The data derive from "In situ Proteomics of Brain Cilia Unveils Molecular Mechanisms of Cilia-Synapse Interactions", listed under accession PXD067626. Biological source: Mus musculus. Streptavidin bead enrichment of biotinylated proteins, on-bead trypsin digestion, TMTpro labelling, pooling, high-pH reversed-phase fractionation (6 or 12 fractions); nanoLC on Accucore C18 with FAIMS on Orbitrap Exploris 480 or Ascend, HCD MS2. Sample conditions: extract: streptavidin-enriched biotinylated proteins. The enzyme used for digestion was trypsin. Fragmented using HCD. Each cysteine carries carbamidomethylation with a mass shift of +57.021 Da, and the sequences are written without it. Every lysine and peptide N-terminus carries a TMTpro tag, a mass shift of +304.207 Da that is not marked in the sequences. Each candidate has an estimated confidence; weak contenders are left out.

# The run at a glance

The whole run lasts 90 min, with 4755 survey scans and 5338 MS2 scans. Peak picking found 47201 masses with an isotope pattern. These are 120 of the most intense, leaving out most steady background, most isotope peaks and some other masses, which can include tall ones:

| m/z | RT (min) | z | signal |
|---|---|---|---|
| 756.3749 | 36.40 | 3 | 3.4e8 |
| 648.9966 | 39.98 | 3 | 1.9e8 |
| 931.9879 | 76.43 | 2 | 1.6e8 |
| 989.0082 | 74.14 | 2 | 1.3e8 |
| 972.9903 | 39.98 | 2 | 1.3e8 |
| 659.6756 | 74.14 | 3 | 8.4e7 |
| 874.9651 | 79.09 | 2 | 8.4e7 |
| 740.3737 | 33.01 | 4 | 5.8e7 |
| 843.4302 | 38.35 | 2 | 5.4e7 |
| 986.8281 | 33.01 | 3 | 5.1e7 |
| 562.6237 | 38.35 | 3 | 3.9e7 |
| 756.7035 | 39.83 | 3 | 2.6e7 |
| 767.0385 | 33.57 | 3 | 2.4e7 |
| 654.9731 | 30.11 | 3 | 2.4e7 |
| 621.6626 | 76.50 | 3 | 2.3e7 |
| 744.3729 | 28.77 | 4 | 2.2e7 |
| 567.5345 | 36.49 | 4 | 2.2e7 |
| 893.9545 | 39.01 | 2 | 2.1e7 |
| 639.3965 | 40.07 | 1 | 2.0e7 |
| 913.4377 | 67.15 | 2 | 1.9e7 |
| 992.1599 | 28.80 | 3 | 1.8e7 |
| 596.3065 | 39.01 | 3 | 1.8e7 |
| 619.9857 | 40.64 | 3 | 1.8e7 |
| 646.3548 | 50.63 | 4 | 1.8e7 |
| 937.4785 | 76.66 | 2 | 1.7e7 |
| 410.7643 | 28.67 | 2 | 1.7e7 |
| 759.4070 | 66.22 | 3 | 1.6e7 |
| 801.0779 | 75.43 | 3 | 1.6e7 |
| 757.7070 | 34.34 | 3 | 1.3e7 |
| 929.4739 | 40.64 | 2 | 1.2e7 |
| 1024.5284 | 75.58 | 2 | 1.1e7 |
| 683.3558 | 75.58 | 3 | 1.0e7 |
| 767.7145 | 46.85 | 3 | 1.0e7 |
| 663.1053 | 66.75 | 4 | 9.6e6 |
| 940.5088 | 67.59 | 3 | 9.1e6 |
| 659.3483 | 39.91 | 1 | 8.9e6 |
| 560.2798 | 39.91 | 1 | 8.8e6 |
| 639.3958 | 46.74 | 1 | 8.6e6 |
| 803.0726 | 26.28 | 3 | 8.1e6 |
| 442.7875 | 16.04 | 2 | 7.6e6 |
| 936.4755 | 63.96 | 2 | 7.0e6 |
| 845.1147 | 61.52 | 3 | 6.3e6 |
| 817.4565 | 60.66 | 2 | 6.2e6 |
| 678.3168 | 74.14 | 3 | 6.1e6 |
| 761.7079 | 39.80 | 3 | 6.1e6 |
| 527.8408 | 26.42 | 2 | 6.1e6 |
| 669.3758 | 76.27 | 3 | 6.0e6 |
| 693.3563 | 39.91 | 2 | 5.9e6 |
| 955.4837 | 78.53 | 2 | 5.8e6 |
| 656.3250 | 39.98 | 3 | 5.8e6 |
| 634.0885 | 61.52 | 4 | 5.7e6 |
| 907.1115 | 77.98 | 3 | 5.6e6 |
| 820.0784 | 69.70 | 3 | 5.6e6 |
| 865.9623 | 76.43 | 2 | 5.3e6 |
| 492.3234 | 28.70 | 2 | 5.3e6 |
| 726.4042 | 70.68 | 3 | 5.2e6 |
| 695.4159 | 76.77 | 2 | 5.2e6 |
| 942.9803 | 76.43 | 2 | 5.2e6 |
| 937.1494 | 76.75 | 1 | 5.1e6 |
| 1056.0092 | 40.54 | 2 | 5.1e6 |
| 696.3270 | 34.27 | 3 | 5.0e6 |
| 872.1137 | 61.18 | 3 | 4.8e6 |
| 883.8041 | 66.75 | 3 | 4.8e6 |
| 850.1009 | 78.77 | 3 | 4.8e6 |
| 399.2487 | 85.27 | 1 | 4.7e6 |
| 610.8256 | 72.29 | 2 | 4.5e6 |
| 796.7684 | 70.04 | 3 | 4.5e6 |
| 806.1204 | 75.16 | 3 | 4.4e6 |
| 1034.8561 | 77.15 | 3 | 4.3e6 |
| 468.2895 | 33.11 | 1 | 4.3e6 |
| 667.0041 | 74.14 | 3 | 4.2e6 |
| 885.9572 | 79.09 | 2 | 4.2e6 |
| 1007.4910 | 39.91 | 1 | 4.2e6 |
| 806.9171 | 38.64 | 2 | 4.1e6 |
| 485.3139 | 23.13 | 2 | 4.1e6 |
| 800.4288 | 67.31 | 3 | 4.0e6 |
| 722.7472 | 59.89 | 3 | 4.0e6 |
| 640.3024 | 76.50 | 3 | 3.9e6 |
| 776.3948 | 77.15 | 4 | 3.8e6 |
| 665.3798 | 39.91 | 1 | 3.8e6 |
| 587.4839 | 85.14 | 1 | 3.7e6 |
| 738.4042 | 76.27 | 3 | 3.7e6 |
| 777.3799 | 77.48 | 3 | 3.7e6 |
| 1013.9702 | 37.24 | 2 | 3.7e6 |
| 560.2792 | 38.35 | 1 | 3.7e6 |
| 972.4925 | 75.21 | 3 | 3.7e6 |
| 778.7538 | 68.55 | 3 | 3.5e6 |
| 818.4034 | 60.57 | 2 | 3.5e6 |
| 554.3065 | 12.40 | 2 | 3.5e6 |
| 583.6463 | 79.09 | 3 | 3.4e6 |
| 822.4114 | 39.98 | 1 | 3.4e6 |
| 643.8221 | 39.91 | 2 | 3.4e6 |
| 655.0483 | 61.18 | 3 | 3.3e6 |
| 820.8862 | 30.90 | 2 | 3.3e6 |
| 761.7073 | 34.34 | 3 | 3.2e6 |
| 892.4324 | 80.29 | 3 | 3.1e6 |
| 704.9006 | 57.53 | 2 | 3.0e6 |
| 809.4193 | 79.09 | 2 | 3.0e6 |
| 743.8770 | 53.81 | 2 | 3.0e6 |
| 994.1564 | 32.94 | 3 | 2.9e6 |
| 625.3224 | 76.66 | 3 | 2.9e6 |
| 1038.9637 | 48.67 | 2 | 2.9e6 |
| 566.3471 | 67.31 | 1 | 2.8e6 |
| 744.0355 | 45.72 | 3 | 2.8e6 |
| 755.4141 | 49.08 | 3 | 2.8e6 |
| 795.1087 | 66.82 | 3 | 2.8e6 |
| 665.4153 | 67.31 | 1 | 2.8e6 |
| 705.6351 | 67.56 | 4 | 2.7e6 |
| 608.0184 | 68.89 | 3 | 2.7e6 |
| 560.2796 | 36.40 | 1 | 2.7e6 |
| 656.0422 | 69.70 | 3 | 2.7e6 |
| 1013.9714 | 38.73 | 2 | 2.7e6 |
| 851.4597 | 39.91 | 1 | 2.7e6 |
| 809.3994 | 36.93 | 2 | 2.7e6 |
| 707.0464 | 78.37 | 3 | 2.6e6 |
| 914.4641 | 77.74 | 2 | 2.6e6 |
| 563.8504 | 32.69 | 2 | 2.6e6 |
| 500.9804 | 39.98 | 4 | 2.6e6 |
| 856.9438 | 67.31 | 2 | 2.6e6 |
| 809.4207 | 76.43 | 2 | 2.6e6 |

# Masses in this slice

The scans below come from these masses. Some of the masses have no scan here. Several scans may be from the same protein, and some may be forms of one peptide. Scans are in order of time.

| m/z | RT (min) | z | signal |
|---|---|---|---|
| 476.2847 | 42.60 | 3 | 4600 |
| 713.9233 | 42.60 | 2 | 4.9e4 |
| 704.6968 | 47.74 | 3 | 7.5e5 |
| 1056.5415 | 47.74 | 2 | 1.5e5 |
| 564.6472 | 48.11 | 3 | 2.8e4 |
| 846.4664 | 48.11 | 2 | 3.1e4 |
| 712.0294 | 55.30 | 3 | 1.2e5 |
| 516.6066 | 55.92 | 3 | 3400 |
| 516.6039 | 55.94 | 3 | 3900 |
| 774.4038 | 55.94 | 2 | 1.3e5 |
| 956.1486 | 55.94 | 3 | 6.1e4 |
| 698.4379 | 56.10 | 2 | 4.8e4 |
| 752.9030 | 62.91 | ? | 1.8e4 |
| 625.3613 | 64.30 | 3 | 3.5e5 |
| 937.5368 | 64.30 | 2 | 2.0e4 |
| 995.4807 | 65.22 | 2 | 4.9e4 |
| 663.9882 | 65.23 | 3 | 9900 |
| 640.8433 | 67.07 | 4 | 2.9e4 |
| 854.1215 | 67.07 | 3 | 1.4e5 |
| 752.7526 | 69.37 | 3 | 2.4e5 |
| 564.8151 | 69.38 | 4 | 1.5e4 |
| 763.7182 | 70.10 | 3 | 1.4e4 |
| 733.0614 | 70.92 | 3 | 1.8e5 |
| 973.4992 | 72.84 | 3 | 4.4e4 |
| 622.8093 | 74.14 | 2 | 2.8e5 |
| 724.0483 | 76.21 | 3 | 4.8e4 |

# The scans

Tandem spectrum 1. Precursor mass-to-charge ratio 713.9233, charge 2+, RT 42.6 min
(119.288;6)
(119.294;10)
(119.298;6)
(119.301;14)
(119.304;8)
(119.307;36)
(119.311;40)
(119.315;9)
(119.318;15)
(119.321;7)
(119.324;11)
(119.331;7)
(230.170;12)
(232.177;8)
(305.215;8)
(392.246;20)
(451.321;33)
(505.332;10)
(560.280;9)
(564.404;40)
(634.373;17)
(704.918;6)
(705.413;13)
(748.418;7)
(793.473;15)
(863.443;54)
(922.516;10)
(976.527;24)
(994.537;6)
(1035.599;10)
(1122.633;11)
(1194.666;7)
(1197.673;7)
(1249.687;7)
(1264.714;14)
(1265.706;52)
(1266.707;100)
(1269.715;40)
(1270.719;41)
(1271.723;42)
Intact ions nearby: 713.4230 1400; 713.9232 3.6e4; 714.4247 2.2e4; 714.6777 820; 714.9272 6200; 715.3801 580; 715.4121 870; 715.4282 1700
Suggested sequence: VTENDLK 85% or SEIDNLK 10%
Fragment assignments under the best match:
- 863.44: b(5)
- 564.40: y(2)
- 451.32: y(1)
- 976.53: b(6)
- 634.37: b(3)
- 793.47: y(4)
- 705.41: precursor-NH3^2
- 505.33: b(2)
- 922.52: y(5)
- 305.22: cleaved tag
- 748.42: b(4)
- 704.92: precursor-H2O^2

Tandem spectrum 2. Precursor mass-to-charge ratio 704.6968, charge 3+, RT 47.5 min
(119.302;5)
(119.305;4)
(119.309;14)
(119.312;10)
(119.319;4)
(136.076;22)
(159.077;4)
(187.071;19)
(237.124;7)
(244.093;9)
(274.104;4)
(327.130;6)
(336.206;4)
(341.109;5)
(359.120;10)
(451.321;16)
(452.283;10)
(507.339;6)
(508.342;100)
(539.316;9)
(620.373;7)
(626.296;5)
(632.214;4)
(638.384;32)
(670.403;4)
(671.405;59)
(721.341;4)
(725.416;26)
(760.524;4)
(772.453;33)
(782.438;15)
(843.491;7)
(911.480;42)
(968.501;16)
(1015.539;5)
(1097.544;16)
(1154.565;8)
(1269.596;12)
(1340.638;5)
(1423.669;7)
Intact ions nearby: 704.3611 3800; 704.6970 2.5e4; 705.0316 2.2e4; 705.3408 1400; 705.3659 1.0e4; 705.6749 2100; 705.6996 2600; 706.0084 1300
Suggested sequence: FSVSGEGEGDATYGK 99%
Fragment assignments:
- 508.34: y(2)
- 671.41: y(3)
- 911.48: b(6)
- 772.45: y(4)
- 638.38: b(3)
- 725.42: b(4)
- 136.08: Y immonium
- 187.07: internal GE
- 1097.54: b(8)
- 451.32: y(1)
- 968.50: b(7)
- 782.44: b(5)
- 1269.60: b(10)
- 359.12: internal GEGD
- 452.28: b(1)
- 539.32: b(2)
- 244.09: internal GEG
- 1154.57: b(9)
- 1423.67: b(12)-H2O
- 843.49: y(5)
- 620.37: b(3)-H2O
- 1340.64: b(11)
- 1015.54: y(7)
- 336.21: y(3)^2
- 159.08: internal GE-CO
- 274.10: internal SGE

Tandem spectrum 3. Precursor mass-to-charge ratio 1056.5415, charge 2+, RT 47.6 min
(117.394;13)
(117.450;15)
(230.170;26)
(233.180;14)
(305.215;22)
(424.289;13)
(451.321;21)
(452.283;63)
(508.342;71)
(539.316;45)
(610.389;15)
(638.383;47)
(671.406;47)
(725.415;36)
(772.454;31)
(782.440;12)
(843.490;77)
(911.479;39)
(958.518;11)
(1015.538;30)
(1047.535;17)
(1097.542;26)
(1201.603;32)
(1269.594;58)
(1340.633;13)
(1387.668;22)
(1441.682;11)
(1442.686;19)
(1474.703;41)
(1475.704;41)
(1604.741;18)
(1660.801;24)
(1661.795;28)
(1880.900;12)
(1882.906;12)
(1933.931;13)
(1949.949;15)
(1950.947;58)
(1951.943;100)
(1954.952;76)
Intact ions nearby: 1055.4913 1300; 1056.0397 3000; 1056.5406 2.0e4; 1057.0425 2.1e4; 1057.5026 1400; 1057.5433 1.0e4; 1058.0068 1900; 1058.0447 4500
The same neutral mass as scan 2, at another charge and at about the same time. Shared peaks include that scan's b(10), b(11), y(1), y(2), y(3), y(4), y(5) and y(7).
Suggested sequence: FSVSGEGEGDATYGK 99%
Fragment assignments:
- 843.49: y(5)
- 508.34: y(2)
- 452.28: b(1)
- 1269.59: b(10)
- 638.38: b(3)
- 671.41: y(3)
- 539.32: b(2)
- 1475.70: y(12)+i
- 1474.70: y(12)
- 911.48: b(6)
- 725.42: b(4)
- 1201.60: y(9)
- 772.45: y(4)
- 1015.54: y(7)
- 1661.80: y(14)+i
- 1097.54: b(8)
- 1660.80: y(14)
- 1387.67: y(11)
- 305.22: cleaved tag
- 451.32: y(1)
- 1442.69: b(12)+i
- 1604.74: b(13)
- 1047.54: precursor-H2O^2
- 610.39: a(3)
- 424.29: a(1)
- 1340.63: b(11)
- 782.44: b(5)
- 958.52: y(6)
- 1441.68: b(12)

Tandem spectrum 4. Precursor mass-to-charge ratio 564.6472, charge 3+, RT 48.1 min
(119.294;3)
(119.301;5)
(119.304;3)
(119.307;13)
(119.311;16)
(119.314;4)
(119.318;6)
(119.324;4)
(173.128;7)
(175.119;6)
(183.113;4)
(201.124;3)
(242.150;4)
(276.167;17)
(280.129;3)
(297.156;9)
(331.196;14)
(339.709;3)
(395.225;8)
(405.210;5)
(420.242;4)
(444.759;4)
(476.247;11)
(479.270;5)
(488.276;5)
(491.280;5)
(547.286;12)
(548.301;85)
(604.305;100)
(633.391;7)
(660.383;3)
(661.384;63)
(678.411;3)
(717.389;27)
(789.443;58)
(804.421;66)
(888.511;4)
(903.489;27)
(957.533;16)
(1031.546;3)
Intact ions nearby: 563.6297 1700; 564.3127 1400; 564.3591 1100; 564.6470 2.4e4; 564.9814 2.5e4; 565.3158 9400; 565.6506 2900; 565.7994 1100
Suggested sequence: DAGLQVSLGAAETR 99%
Fragment assignments:
- 604.31: y(6)
- 548.30: b(3)
- 804.42: y(8)
- 661.38: b(4)
- 789.44: b(5)
- 717.39: y(7)
- 903.49: y(9)
- 276.17: y(2)
- 957.53: b(7)-H2O
- 547.29: y(5)
- 476.25: y(4)
- 173.13: internal SL-CO
- 633.39: a(4)
- 175.12: y(1)
- 491.28: b(2)
- 405.21: y(3)
- 183.11: internal SL-H2O
- 242.15: internal LQ
- 420.24: b(1)
- 888.51: b(6)
- 201.12: internal SL
- 1031.55: y(10)

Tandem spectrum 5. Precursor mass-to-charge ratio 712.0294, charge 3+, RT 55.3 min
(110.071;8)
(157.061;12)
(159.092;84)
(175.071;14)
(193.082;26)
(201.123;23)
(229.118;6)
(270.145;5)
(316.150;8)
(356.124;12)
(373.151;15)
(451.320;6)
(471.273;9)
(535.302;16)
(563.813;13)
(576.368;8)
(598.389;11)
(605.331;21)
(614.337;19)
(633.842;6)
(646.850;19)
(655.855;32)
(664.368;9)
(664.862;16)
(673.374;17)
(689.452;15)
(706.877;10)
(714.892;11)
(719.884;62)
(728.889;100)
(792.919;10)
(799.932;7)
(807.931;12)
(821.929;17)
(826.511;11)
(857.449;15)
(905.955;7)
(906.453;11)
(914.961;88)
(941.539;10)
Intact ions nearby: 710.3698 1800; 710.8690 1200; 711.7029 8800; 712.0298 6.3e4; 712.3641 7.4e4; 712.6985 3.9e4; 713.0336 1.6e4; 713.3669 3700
Suggested sequence: AVTLHDQGTTQWADLSS 99%
Fragment assignments:
- 728.89: b(11)^2
- 914.96: b(14)^2
- 159.09: W immonium
- 719.88: b(11)-H2O^2
- 655.86: b(10)-H2O^2
- 193.08: y(2)
- 201.12: internal VT
- 605.33: b(9)-H2O^2
- 614.34: b(9)^2
- 821.93: b(12)^2
- 535.30: b(7)^2
- 664.86: b(10)^2
- 689.45: b(4)
- 857.45: b(13)^2
- 373.15: internal WAD
- 175.07: y(2)-H2O
- 563.81: b(8)^2
- 906.45: b(14)-NH3^2
- 826.51: b(5)
- 941.54: b(6)
- 471.27: b(6)^2
- 110.07: H immonium
- 576.37: b(3)
- 316.15: internal DLS
- 905.96: b(14)-H2O^2
- 229.12: internal DL

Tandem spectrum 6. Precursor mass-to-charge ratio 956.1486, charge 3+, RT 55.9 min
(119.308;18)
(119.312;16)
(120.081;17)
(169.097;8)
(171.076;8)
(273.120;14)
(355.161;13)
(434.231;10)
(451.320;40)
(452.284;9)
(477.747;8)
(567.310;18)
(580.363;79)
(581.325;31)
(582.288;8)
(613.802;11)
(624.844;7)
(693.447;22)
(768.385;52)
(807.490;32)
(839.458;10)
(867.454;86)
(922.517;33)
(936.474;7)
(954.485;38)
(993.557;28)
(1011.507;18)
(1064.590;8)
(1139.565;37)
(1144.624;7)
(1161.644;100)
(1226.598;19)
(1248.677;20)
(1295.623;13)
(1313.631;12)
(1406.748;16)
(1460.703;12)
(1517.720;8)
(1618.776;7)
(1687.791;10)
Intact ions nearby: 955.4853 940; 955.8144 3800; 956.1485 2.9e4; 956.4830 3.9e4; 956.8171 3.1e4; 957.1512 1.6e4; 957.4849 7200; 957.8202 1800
Suggested sequence: FDSNVSGQSSFGTSPAADNIEK 99%
Fragment assignments:
- 1161.64: y(8)
- 867.45: b(5)
- 580.36: y(2)
- 768.39: b(4)
- 451.32: y(1)
- 954.49: b(6)
- 1139.57: b(8)
- 922.52: y(5)
- 807.49: y(4)
- 581.33: y(8)^2
- 993.56: y(6)
- 693.45: y(3)
- 1248.68: y(9)
- 1226.60: b(9)
- 1011.51: b(7)
- 567.31: b(2)
- 120.08: F immonium
- 1406.75: y(11)
- 273.12: internal SGQ
- 1295.62: b(10)-H2O
- 355.16: internal PAAD
- 1460.70: b(11)
- 1313.63: b(10)
- 839.46: a(5)
- 1687.79: b(14)-H2O
- 452.28: b(1)
- 1064.59: y(7)
- 1517.72: b(12)
- 582.29: internal PAADNI
- 169.10: internal PA
- 1144.62: y(8)-NH3
- 1618.78: b(13)
- 936.47: b(6)-H2O
- 624.84: y(9)^2

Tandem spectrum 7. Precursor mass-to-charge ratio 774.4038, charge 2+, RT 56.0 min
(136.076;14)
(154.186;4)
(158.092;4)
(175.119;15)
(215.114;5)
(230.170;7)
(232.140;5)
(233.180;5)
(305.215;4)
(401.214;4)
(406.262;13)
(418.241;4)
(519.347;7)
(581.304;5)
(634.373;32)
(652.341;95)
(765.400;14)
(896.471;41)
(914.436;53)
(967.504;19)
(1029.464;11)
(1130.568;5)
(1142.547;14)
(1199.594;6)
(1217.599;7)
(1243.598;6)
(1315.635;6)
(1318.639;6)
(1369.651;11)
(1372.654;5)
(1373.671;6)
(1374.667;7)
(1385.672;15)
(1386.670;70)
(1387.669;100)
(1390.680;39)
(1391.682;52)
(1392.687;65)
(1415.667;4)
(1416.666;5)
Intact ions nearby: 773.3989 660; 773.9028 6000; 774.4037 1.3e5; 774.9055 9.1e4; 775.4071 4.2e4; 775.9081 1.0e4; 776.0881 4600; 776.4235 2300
Suggested sequence: TIDFDAYSVGR 99%
Fragment assignments:
- 652.34: y(6)
- 914.44: y(8)
- 896.47: b(5)
- 634.37: b(3)
- 967.50: b(6)
- 175.12: y(1)
- 1142.55: y(10)
- 765.40: precursor-H2O^2
- 136.08: Y immonium
- 406.26: b(1)
- 1029.46: y(9)
- 519.35: b(2)
- 1217.60: b(8)
- 1199.59: b(8)-H2O
- 215.11: y(2)-NH3
- 1130.57: b(7)
- 581.30: y(5)
- 232.14: y(2)
- 418.24: y(4)
- 305.22: cleaved tag
- 158.09: y(1)-NH3
- 401.21: y(4)-NH3

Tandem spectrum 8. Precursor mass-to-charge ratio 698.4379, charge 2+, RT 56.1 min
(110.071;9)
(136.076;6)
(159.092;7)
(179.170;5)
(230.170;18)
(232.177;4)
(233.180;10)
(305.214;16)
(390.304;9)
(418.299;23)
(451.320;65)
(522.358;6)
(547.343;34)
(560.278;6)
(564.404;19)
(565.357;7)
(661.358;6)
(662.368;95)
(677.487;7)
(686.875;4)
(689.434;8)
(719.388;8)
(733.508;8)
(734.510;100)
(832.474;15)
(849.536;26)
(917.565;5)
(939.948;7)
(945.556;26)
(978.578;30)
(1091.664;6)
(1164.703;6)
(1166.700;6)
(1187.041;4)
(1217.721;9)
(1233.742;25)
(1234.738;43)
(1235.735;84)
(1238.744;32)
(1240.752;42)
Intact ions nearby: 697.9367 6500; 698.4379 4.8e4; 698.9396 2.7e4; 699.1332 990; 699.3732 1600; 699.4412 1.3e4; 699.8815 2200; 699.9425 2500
Suggested sequence: LEDLGLK 80% or LEDGLLK 15%
Fragment assignments under the best match:
- 734.51: y(4)
- 662.37: b(3)
- 451.32: y(1)
- 547.34: b(2)
- 978.58: y(6)
- 945.56: b(6)
- 849.54: y(5)
- 418.30: b(1)
- 564.40: y(2)
- 305.21: cleaved tag
- 832.47: b(5)
- 390.30: a(1)
- 689.43: precursor-H2O^2
- 917.57: a(6)

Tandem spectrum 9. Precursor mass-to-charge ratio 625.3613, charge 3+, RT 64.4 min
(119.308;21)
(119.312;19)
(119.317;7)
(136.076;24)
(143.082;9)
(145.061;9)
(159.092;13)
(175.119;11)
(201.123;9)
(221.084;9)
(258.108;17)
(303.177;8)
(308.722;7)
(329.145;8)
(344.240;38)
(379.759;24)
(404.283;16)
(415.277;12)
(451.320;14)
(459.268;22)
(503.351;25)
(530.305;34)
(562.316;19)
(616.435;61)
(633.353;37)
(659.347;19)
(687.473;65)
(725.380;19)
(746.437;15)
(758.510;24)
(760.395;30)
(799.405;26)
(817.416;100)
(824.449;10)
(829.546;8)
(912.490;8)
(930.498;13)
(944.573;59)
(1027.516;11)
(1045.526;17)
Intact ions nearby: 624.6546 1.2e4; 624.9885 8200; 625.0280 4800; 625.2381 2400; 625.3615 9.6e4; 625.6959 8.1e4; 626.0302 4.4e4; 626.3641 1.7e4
Suggested sequence: VVLAAADLGTEAGVQR 99%
Fragment assignments:
- 817.42: y(8)
- 687.47: b(4)
- 616.44: b(3)
- 944.57: b(7)
- 530.31: y(5)
- 760.40: y(7)
- 799.41: y(8)-H2O
- 503.35: b(2)
- 758.51: b(5)
- 459.27: y(4)
- 659.35: y(6)
- 1045.53: y(10)
- 258.11: internal AAD
- 404.28: b(1)
- 930.50: y(9)
- 175.12: y(1)
- 1027.52: y(10)-H2O
- 143.08: internal AA
- 829.55: b(6)
- 912.49: y(9)-H2O
- 303.18: y(2)
- 329.15: internal AAAD

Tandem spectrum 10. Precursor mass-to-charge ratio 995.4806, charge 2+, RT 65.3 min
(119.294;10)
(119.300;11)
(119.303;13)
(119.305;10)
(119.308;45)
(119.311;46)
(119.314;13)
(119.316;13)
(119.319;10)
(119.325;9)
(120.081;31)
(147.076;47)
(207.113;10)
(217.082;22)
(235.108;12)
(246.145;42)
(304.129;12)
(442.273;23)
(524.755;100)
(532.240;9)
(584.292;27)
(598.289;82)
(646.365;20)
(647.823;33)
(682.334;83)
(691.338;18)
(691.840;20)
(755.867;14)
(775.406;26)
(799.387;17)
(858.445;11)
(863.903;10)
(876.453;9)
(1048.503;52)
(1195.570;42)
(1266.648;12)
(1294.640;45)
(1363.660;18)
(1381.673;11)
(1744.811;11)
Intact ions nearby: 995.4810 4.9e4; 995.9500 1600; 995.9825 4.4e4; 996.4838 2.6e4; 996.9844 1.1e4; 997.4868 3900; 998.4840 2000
Suggested sequence: HGFETGDFVSFSEVQ 99%
Fragment assignments:
- 524.76: b(7)^2
- 682.33: b(10)-H2O^2
- 598.29: b(8)^2
- 1048.50: b(7)
- 147.08: y(1)
- 1294.64: b(9)
- 1195.57: b(8)
- 246.15: y(2)
- 647.82: b(9)^2
- 120.08: F immonium
- 775.41: b(4)
- 442.27: b(1)
- 217.08: internal SE
- 691.84: b(10)^2+i
- 646.37: b(3)
- 1363.66: b(10)-H2O
- 691.34: b(10)^2
- 799.39: b(12)-H2O^2
- 755.87: b(11)-H2O^2
- 1266.65: a(9)
- 235.11: internal SF
- 1381.67: b(10)
- 858.45: b(5)-H2O
- 1744.81: b(13)
- 207.11: internal SF-CO
- 863.90: b(13)-H2O^2
- 876.45: b(5)

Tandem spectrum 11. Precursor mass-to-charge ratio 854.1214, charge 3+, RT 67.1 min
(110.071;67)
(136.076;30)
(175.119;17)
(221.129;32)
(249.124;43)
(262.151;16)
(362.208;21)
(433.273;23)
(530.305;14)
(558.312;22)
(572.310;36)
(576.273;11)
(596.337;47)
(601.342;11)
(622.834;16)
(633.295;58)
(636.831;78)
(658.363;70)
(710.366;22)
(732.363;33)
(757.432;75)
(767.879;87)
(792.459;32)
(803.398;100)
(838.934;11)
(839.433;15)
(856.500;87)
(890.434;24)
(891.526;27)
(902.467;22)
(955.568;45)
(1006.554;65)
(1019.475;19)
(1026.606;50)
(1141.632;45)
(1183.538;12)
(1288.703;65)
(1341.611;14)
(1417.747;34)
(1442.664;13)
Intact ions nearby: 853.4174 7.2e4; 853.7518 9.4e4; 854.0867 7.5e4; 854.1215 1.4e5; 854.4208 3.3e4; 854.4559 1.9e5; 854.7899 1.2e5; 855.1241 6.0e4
Suggested sequence: QYPVVDHEFDAVVVGAGGAGLR 99%
Fragment assignments:
- 803.40: b(11)^2
- 767.88: b(10)^2
- 856.50: y(10)
- 636.83: b(8)^2
- 757.43: y(9)
- 658.36: y(8)
- 110.07: H immonium
- 1288.70: y(14)
- 1006.55: b(6)
- 1026.61: y(12)
- 596.34: b(2)
- 955.57: y(11)
- 1141.63: y(13)
- 572.31: b(7)^2
- 1417.75: y(15)
- 792.46: b(4)
- 136.08: Y immonium
- 891.53: b(5)
- 433.27: b(1)
- 710.37: b(9)^2
- 902.47: b(13)^2
- 175.12: y(1)
- 530.31: y(6)
- 601.34: y(7)

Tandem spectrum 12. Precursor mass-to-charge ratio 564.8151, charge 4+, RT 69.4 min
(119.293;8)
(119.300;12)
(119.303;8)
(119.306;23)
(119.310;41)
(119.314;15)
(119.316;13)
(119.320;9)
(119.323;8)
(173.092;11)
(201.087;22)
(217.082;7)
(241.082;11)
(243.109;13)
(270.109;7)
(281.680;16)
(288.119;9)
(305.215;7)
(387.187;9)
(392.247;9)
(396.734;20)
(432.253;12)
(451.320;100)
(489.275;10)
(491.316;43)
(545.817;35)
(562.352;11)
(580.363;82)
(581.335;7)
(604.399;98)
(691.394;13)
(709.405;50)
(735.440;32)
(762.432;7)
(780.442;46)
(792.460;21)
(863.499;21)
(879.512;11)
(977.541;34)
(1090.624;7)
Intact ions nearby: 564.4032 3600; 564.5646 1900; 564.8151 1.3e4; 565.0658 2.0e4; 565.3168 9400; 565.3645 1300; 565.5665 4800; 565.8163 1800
Suggested sequence: SVLMGANIASEVAEEK 99%
Fragment assignments:
- 451.32: y(1)
- 604.40: b(3)
- 580.36: y(2)
- 709.41: y(3)
- 780.44: y(4)
- 491.32: b(2)
- 977.54: b(7)
- 735.44: b(4)
- 201.09: internal AE
- 792.46: b(5)
- 863.50: b(6)
- 281.68: y(2)-H2O^2
- 691.39: y(3)-H2O
- 243.11: internal GAN
- 562.35: y(2)-H2O
- 173.09: internal AE-CO
- 879.51: y(5)
- 288.12: internal ASE
- 392.25: b(1)
- 387.19: internal ASEV
- 270.11: internal ASE-H2O
- 1090.62: b(8)
- 217.08: internal SE
- 305.22: cleaved tag
- 762.43: y(4)-H2O

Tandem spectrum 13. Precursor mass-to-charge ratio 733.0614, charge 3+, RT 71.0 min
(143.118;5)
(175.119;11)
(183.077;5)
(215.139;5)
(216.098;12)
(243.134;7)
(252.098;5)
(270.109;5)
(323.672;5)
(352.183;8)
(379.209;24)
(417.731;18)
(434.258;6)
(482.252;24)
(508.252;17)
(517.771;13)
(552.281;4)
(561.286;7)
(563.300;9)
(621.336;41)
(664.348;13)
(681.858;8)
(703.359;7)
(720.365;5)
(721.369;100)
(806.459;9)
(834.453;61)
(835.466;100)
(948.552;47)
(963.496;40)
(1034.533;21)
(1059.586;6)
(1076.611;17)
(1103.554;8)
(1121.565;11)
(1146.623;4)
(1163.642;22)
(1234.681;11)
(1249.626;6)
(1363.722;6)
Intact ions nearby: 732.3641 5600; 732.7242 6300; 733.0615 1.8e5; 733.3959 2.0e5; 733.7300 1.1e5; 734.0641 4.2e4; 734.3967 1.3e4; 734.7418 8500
Suggested sequence: EETGIEASQLTIIEGFR 99%
Fragment assignments:
- 835.47: y(7)
- 721.37: b(4)
- 834.45: b(5)
- 948.55: y(8)
- 621.34: y(5)
- 963.50: b(6)
- 379.21: y(3)
- 1163.64: y(10)
- 1034.53: b(7)
- 508.25: y(4)
- 1076.61: y(9)
- 664.35: b(3)
- 216.10: internal SQ
- 1121.57: b(8)
- 1234.68: y(11)
- 175.12: y(1)
- 806.46: a(5)
- 563.30: b(2)
- 1103.55: b(8)-H2O
- 703.36: b(4)-H2O
- 243.13: internal IE
- 1363.72: y(12)
- 1249.63: b(9)
- 1059.59: y(9)-NH3
- 434.26: b(1)
- 215.14: internal LT
- 1146.62: y(10)-NH3

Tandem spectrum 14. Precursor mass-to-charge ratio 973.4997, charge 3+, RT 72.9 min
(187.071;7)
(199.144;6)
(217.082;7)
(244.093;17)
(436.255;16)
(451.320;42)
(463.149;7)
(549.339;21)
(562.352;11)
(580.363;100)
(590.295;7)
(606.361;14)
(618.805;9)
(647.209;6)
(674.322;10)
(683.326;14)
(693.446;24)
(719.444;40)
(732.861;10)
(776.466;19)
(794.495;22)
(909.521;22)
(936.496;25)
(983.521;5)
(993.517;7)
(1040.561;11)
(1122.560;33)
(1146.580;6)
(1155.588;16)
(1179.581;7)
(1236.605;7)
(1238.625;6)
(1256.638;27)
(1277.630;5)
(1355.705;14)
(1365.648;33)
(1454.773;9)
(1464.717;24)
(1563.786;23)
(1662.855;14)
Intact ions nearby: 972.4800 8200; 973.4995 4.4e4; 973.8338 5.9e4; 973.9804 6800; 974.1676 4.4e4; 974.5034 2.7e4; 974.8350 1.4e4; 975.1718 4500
Suggested sequence: MIGLGCGEGGEVVVTDMDTIEK 99%
Fragment assignments:
- 580.36: y(2)
- 451.32: y(1)
- 719.44: b(4)
- 1122.56: b(8)
- 1365.65: b(11)
- 1256.64: y(8)
- 936.50: b(6)
- 693.45: y(3)
- 1464.72: b(12)
- 1563.79: b(13)
- 909.52: y(5)
- 794.50: y(4)
- 549.34: b(2)
- 776.47: b(5)
- 244.09: internal GEG
- 436.26: b(1)
- 1155.59: y(7)
- 1355.71: y(9)
- 606.36: b(3)
- 1662.86: b(14)
- 562.35: y(2)-H2O
- 1040.56: y(6)
- 1454.77: y(10)
- 217.08: internal TD
- 993.52: b(7)
- 1179.58: b(9)
- 187.07: internal GE
- 1236.61: b(10)
- 463.15: internal TDMD
- 199.14: internal VV
- 1238.63: y(8)-H2O

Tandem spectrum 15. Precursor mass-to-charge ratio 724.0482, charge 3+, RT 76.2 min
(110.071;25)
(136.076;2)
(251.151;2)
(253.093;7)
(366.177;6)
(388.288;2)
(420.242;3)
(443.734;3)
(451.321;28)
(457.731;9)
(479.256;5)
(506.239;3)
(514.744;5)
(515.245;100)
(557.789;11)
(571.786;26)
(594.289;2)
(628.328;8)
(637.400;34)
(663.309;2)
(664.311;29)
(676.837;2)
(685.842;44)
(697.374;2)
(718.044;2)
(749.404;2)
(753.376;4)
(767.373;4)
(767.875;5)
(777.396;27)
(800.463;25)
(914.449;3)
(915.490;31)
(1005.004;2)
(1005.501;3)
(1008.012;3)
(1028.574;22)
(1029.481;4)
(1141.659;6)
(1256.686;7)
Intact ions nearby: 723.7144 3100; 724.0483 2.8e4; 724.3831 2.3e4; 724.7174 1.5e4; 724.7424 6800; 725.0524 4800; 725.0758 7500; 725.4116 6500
Suggested sequence: DEDLHDILDYWK 99%
Fragment assignments:
- 515.25: b(6)^2
- 685.84: b(9)^2
- 637.40: y(2)
- 915.49: y(4)
- 664.31: b(3)
- 451.32: y(1)
- 777.40: b(4)
- 571.79: b(7)^2
- 800.46: y(3)
- 110.07: H immonium
- 1028.57: y(5)
- 457.73: b(5)^2
- 628.33: b(8)^2
- 1256.69: y(7)
- 253.09: internal HD
- 1141.66: y(6)
- 366.18: internal DLH
- 767.88: b(10)^2+i
- 767.37: b(10)^2
- 1029.48: b(6)
- 420.24: b(1)
- 506.24: b(6)-H2O^2
- 914.45: b(5)
- 251.15: internal LH
- 718.04: precursor-H2O^3
- 697.37: y(8)^2
- 676.84: b(9)-H2O^2
- 749.40: a(4)
- 136.08: Y immonium

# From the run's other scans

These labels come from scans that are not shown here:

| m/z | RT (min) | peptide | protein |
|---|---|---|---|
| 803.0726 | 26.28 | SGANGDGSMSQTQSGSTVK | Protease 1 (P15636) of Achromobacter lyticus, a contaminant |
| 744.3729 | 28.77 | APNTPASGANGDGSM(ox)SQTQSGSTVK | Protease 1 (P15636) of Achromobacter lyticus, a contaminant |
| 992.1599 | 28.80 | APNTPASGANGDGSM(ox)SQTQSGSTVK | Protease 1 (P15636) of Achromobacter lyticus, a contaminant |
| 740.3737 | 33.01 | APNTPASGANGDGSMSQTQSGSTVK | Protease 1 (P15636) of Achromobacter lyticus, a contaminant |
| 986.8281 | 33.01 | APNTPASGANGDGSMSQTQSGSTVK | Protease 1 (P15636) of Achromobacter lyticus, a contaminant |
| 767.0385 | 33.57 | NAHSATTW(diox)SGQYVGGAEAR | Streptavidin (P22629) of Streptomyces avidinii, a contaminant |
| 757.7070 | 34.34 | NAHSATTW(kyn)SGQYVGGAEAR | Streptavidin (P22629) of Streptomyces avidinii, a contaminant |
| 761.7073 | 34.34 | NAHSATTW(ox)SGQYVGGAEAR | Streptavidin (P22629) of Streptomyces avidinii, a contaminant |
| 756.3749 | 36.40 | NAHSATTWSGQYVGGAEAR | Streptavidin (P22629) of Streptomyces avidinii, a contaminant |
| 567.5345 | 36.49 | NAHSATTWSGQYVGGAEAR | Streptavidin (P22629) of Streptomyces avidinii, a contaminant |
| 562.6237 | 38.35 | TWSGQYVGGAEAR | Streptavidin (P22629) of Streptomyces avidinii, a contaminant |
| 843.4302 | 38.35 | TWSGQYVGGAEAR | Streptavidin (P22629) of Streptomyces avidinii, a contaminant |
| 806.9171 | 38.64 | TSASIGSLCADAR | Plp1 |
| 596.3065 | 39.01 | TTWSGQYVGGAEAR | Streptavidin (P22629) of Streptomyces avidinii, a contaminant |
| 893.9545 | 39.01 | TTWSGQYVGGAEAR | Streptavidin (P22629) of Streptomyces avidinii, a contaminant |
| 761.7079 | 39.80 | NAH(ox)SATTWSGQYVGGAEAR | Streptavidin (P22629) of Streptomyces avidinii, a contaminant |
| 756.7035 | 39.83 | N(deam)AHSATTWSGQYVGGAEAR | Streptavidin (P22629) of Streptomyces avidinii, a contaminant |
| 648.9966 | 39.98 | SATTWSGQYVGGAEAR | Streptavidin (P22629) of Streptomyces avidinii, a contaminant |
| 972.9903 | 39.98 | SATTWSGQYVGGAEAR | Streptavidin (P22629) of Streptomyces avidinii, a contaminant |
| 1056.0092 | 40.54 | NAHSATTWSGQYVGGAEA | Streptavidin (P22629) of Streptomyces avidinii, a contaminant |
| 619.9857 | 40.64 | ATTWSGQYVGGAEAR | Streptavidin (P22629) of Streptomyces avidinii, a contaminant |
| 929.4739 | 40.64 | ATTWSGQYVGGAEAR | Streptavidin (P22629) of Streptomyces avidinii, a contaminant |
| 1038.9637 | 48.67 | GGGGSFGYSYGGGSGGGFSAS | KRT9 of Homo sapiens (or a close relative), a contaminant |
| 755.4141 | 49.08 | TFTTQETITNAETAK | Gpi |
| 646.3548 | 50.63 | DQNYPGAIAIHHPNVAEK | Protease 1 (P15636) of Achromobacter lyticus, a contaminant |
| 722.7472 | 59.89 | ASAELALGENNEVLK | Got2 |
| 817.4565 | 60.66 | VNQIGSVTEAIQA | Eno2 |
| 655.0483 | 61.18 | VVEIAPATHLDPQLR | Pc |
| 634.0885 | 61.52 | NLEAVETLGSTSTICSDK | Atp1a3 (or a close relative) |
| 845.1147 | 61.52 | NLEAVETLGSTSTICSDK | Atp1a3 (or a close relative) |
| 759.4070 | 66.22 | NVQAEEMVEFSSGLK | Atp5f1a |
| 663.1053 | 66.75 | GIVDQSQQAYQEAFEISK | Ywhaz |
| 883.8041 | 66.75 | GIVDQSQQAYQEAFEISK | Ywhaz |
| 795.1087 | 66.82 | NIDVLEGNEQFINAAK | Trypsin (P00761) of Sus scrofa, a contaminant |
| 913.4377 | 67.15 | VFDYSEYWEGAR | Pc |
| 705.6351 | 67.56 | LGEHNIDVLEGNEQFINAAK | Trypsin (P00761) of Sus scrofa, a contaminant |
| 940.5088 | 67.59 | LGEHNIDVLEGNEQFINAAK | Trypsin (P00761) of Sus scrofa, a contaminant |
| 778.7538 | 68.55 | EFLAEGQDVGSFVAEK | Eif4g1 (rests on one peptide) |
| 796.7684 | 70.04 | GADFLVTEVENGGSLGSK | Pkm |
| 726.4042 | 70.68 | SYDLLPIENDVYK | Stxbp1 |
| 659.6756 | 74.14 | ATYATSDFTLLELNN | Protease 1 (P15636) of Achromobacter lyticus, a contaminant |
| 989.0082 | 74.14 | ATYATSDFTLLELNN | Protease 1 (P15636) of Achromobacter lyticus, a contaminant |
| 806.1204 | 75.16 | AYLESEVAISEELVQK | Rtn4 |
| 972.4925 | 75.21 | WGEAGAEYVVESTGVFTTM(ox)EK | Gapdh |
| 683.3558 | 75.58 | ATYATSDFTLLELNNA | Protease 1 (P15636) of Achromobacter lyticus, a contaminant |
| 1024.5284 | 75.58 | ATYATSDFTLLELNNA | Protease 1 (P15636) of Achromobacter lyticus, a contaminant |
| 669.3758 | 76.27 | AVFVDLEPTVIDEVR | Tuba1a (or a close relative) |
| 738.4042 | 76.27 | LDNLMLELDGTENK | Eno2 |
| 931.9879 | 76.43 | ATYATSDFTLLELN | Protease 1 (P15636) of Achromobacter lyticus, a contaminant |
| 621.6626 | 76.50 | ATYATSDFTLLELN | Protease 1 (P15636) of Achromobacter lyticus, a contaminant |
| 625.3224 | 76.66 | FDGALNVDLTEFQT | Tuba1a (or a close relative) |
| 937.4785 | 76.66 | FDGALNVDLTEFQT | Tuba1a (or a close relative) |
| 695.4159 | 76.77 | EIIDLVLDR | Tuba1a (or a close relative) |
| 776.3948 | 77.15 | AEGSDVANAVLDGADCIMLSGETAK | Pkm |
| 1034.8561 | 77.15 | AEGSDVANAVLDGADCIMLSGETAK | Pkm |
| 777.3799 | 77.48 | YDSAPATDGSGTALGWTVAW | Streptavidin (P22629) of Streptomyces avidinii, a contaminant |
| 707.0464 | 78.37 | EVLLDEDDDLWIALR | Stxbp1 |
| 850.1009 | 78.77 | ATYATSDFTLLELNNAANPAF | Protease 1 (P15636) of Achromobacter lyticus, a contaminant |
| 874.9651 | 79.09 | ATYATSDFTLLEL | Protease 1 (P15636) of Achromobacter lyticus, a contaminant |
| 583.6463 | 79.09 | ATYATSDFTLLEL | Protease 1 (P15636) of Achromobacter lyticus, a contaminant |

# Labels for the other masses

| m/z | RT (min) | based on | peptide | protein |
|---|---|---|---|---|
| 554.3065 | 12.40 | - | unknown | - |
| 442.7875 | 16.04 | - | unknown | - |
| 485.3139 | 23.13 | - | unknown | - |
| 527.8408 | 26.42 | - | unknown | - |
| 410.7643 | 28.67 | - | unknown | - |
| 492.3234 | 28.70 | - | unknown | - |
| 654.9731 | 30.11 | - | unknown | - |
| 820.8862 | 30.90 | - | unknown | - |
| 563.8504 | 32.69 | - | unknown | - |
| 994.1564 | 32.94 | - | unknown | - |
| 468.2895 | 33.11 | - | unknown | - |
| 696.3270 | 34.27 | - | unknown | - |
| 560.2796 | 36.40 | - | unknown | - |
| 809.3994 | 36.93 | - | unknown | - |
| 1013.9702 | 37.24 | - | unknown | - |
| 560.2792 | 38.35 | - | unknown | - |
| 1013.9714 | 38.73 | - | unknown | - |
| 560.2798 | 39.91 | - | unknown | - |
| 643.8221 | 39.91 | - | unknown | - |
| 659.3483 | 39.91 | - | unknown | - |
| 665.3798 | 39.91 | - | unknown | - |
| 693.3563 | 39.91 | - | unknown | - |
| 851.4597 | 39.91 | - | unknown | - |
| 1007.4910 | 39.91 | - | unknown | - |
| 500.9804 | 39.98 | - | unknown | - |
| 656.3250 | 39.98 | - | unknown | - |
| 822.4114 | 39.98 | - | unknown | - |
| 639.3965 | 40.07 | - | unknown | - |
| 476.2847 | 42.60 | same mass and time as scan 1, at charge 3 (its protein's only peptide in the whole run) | VTENDLK | Predicted gene 5591 (Q8CDK1) (rests on one peptide) |
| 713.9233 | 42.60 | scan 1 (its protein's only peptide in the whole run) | VTENDLK | Predicted gene 5591 (Q8CDK1) (rests on one peptide) |
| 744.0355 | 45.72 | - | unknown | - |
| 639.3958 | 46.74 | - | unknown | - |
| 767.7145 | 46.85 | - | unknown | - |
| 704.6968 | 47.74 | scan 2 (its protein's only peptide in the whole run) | FSVSGEGEGDATYGK | GFP (rests on one peptide) |
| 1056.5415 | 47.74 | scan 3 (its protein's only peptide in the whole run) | FSVSGEGEGDATYGK | GFP (rests on one peptide) |
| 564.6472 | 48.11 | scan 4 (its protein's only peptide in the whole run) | DAGLQVSLGAAETR | Gprin1 (rests on one peptide) |
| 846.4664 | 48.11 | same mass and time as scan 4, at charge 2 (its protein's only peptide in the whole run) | DAGLQVSLGAAETR | Gprin1 (rests on one peptide) |
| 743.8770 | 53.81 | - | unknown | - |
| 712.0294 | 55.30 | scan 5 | AVTLHDQGTTQWADLSS | Uba1 |
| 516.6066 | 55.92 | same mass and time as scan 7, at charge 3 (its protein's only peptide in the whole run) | TIDFDAYSVGR | Crmp1 (rests on one peptide) |
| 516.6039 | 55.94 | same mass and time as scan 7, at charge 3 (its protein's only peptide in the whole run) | TIDFDAYSVGR | Crmp1 (rests on one peptide) |
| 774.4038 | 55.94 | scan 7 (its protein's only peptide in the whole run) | TIDFDAYSVGR | Crmp1 (rests on one peptide) |
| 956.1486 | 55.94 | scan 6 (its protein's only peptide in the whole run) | FDSNVSGQSSFGTSPAADNIEK | Ociad1 (rests on one peptide) |
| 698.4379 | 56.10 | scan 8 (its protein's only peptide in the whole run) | LEDLGLK (uncertain) | Piezo2, if the peptide is right (rests on one peptide) |
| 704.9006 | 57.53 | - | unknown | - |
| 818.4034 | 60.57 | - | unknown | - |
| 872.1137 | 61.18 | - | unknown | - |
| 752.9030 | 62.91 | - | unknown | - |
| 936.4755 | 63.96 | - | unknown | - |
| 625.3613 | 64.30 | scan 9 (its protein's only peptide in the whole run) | VVLAAADLGTEAGVQR | Spr (rests on one peptide) |
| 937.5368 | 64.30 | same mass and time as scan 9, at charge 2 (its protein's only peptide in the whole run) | VVLAAADLGTEAGVQR | Spr (rests on one peptide) |
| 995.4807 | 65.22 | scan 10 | HGFETGDFVSFSEVQ | Uba1 |
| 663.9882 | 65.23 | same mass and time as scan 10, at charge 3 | HGFETGDFVSFSEVQ | Uba1 |
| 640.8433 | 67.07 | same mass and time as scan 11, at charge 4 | QYPVVDHEFDAVVVGAGGAGLR | Sdha |
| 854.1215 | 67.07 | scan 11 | QYPVVDHEFDAVVVGAGGAGLR | Sdha |
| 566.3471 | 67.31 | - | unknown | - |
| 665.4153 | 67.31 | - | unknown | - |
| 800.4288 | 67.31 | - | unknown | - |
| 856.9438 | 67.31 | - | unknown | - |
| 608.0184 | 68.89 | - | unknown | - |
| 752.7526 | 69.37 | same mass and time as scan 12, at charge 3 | SVLMGANIASEVAEEK | Gpd1 |
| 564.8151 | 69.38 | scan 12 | SVLMGANIASEVAEEK | Gpd1 |
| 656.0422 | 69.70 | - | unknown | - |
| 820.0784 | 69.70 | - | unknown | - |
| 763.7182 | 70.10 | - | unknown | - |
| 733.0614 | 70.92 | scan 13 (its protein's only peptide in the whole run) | EETGIEASQLTIIEGFR | Nudt2 (rests on one peptide) |
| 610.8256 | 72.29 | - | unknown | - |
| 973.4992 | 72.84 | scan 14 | MIGLGCGEGGEVVVTDMDTIEK | Uba1 |
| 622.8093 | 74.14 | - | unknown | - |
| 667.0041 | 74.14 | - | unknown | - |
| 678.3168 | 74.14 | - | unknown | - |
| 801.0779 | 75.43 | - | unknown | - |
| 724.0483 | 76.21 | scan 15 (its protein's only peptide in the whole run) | DEDLHDILDYWK | Elfn2 (or a close relative) (rests on one peptide) |
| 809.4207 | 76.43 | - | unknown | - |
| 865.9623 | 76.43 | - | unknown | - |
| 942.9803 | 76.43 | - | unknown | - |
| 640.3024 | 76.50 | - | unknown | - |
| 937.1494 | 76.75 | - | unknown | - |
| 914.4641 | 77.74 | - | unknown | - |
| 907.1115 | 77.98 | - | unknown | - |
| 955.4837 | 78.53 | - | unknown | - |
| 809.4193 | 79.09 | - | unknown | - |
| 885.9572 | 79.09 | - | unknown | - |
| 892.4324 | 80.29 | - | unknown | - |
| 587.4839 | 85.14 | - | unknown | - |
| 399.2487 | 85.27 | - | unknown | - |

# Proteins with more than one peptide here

- Scans 5, 10 and 14: 3 peptides of Ubiquitin-like modifier-activating enzyme 1 (Uba1, Q02053). These scans cover residues 98-114, 240-254 and 489-510 of its 1058 residues.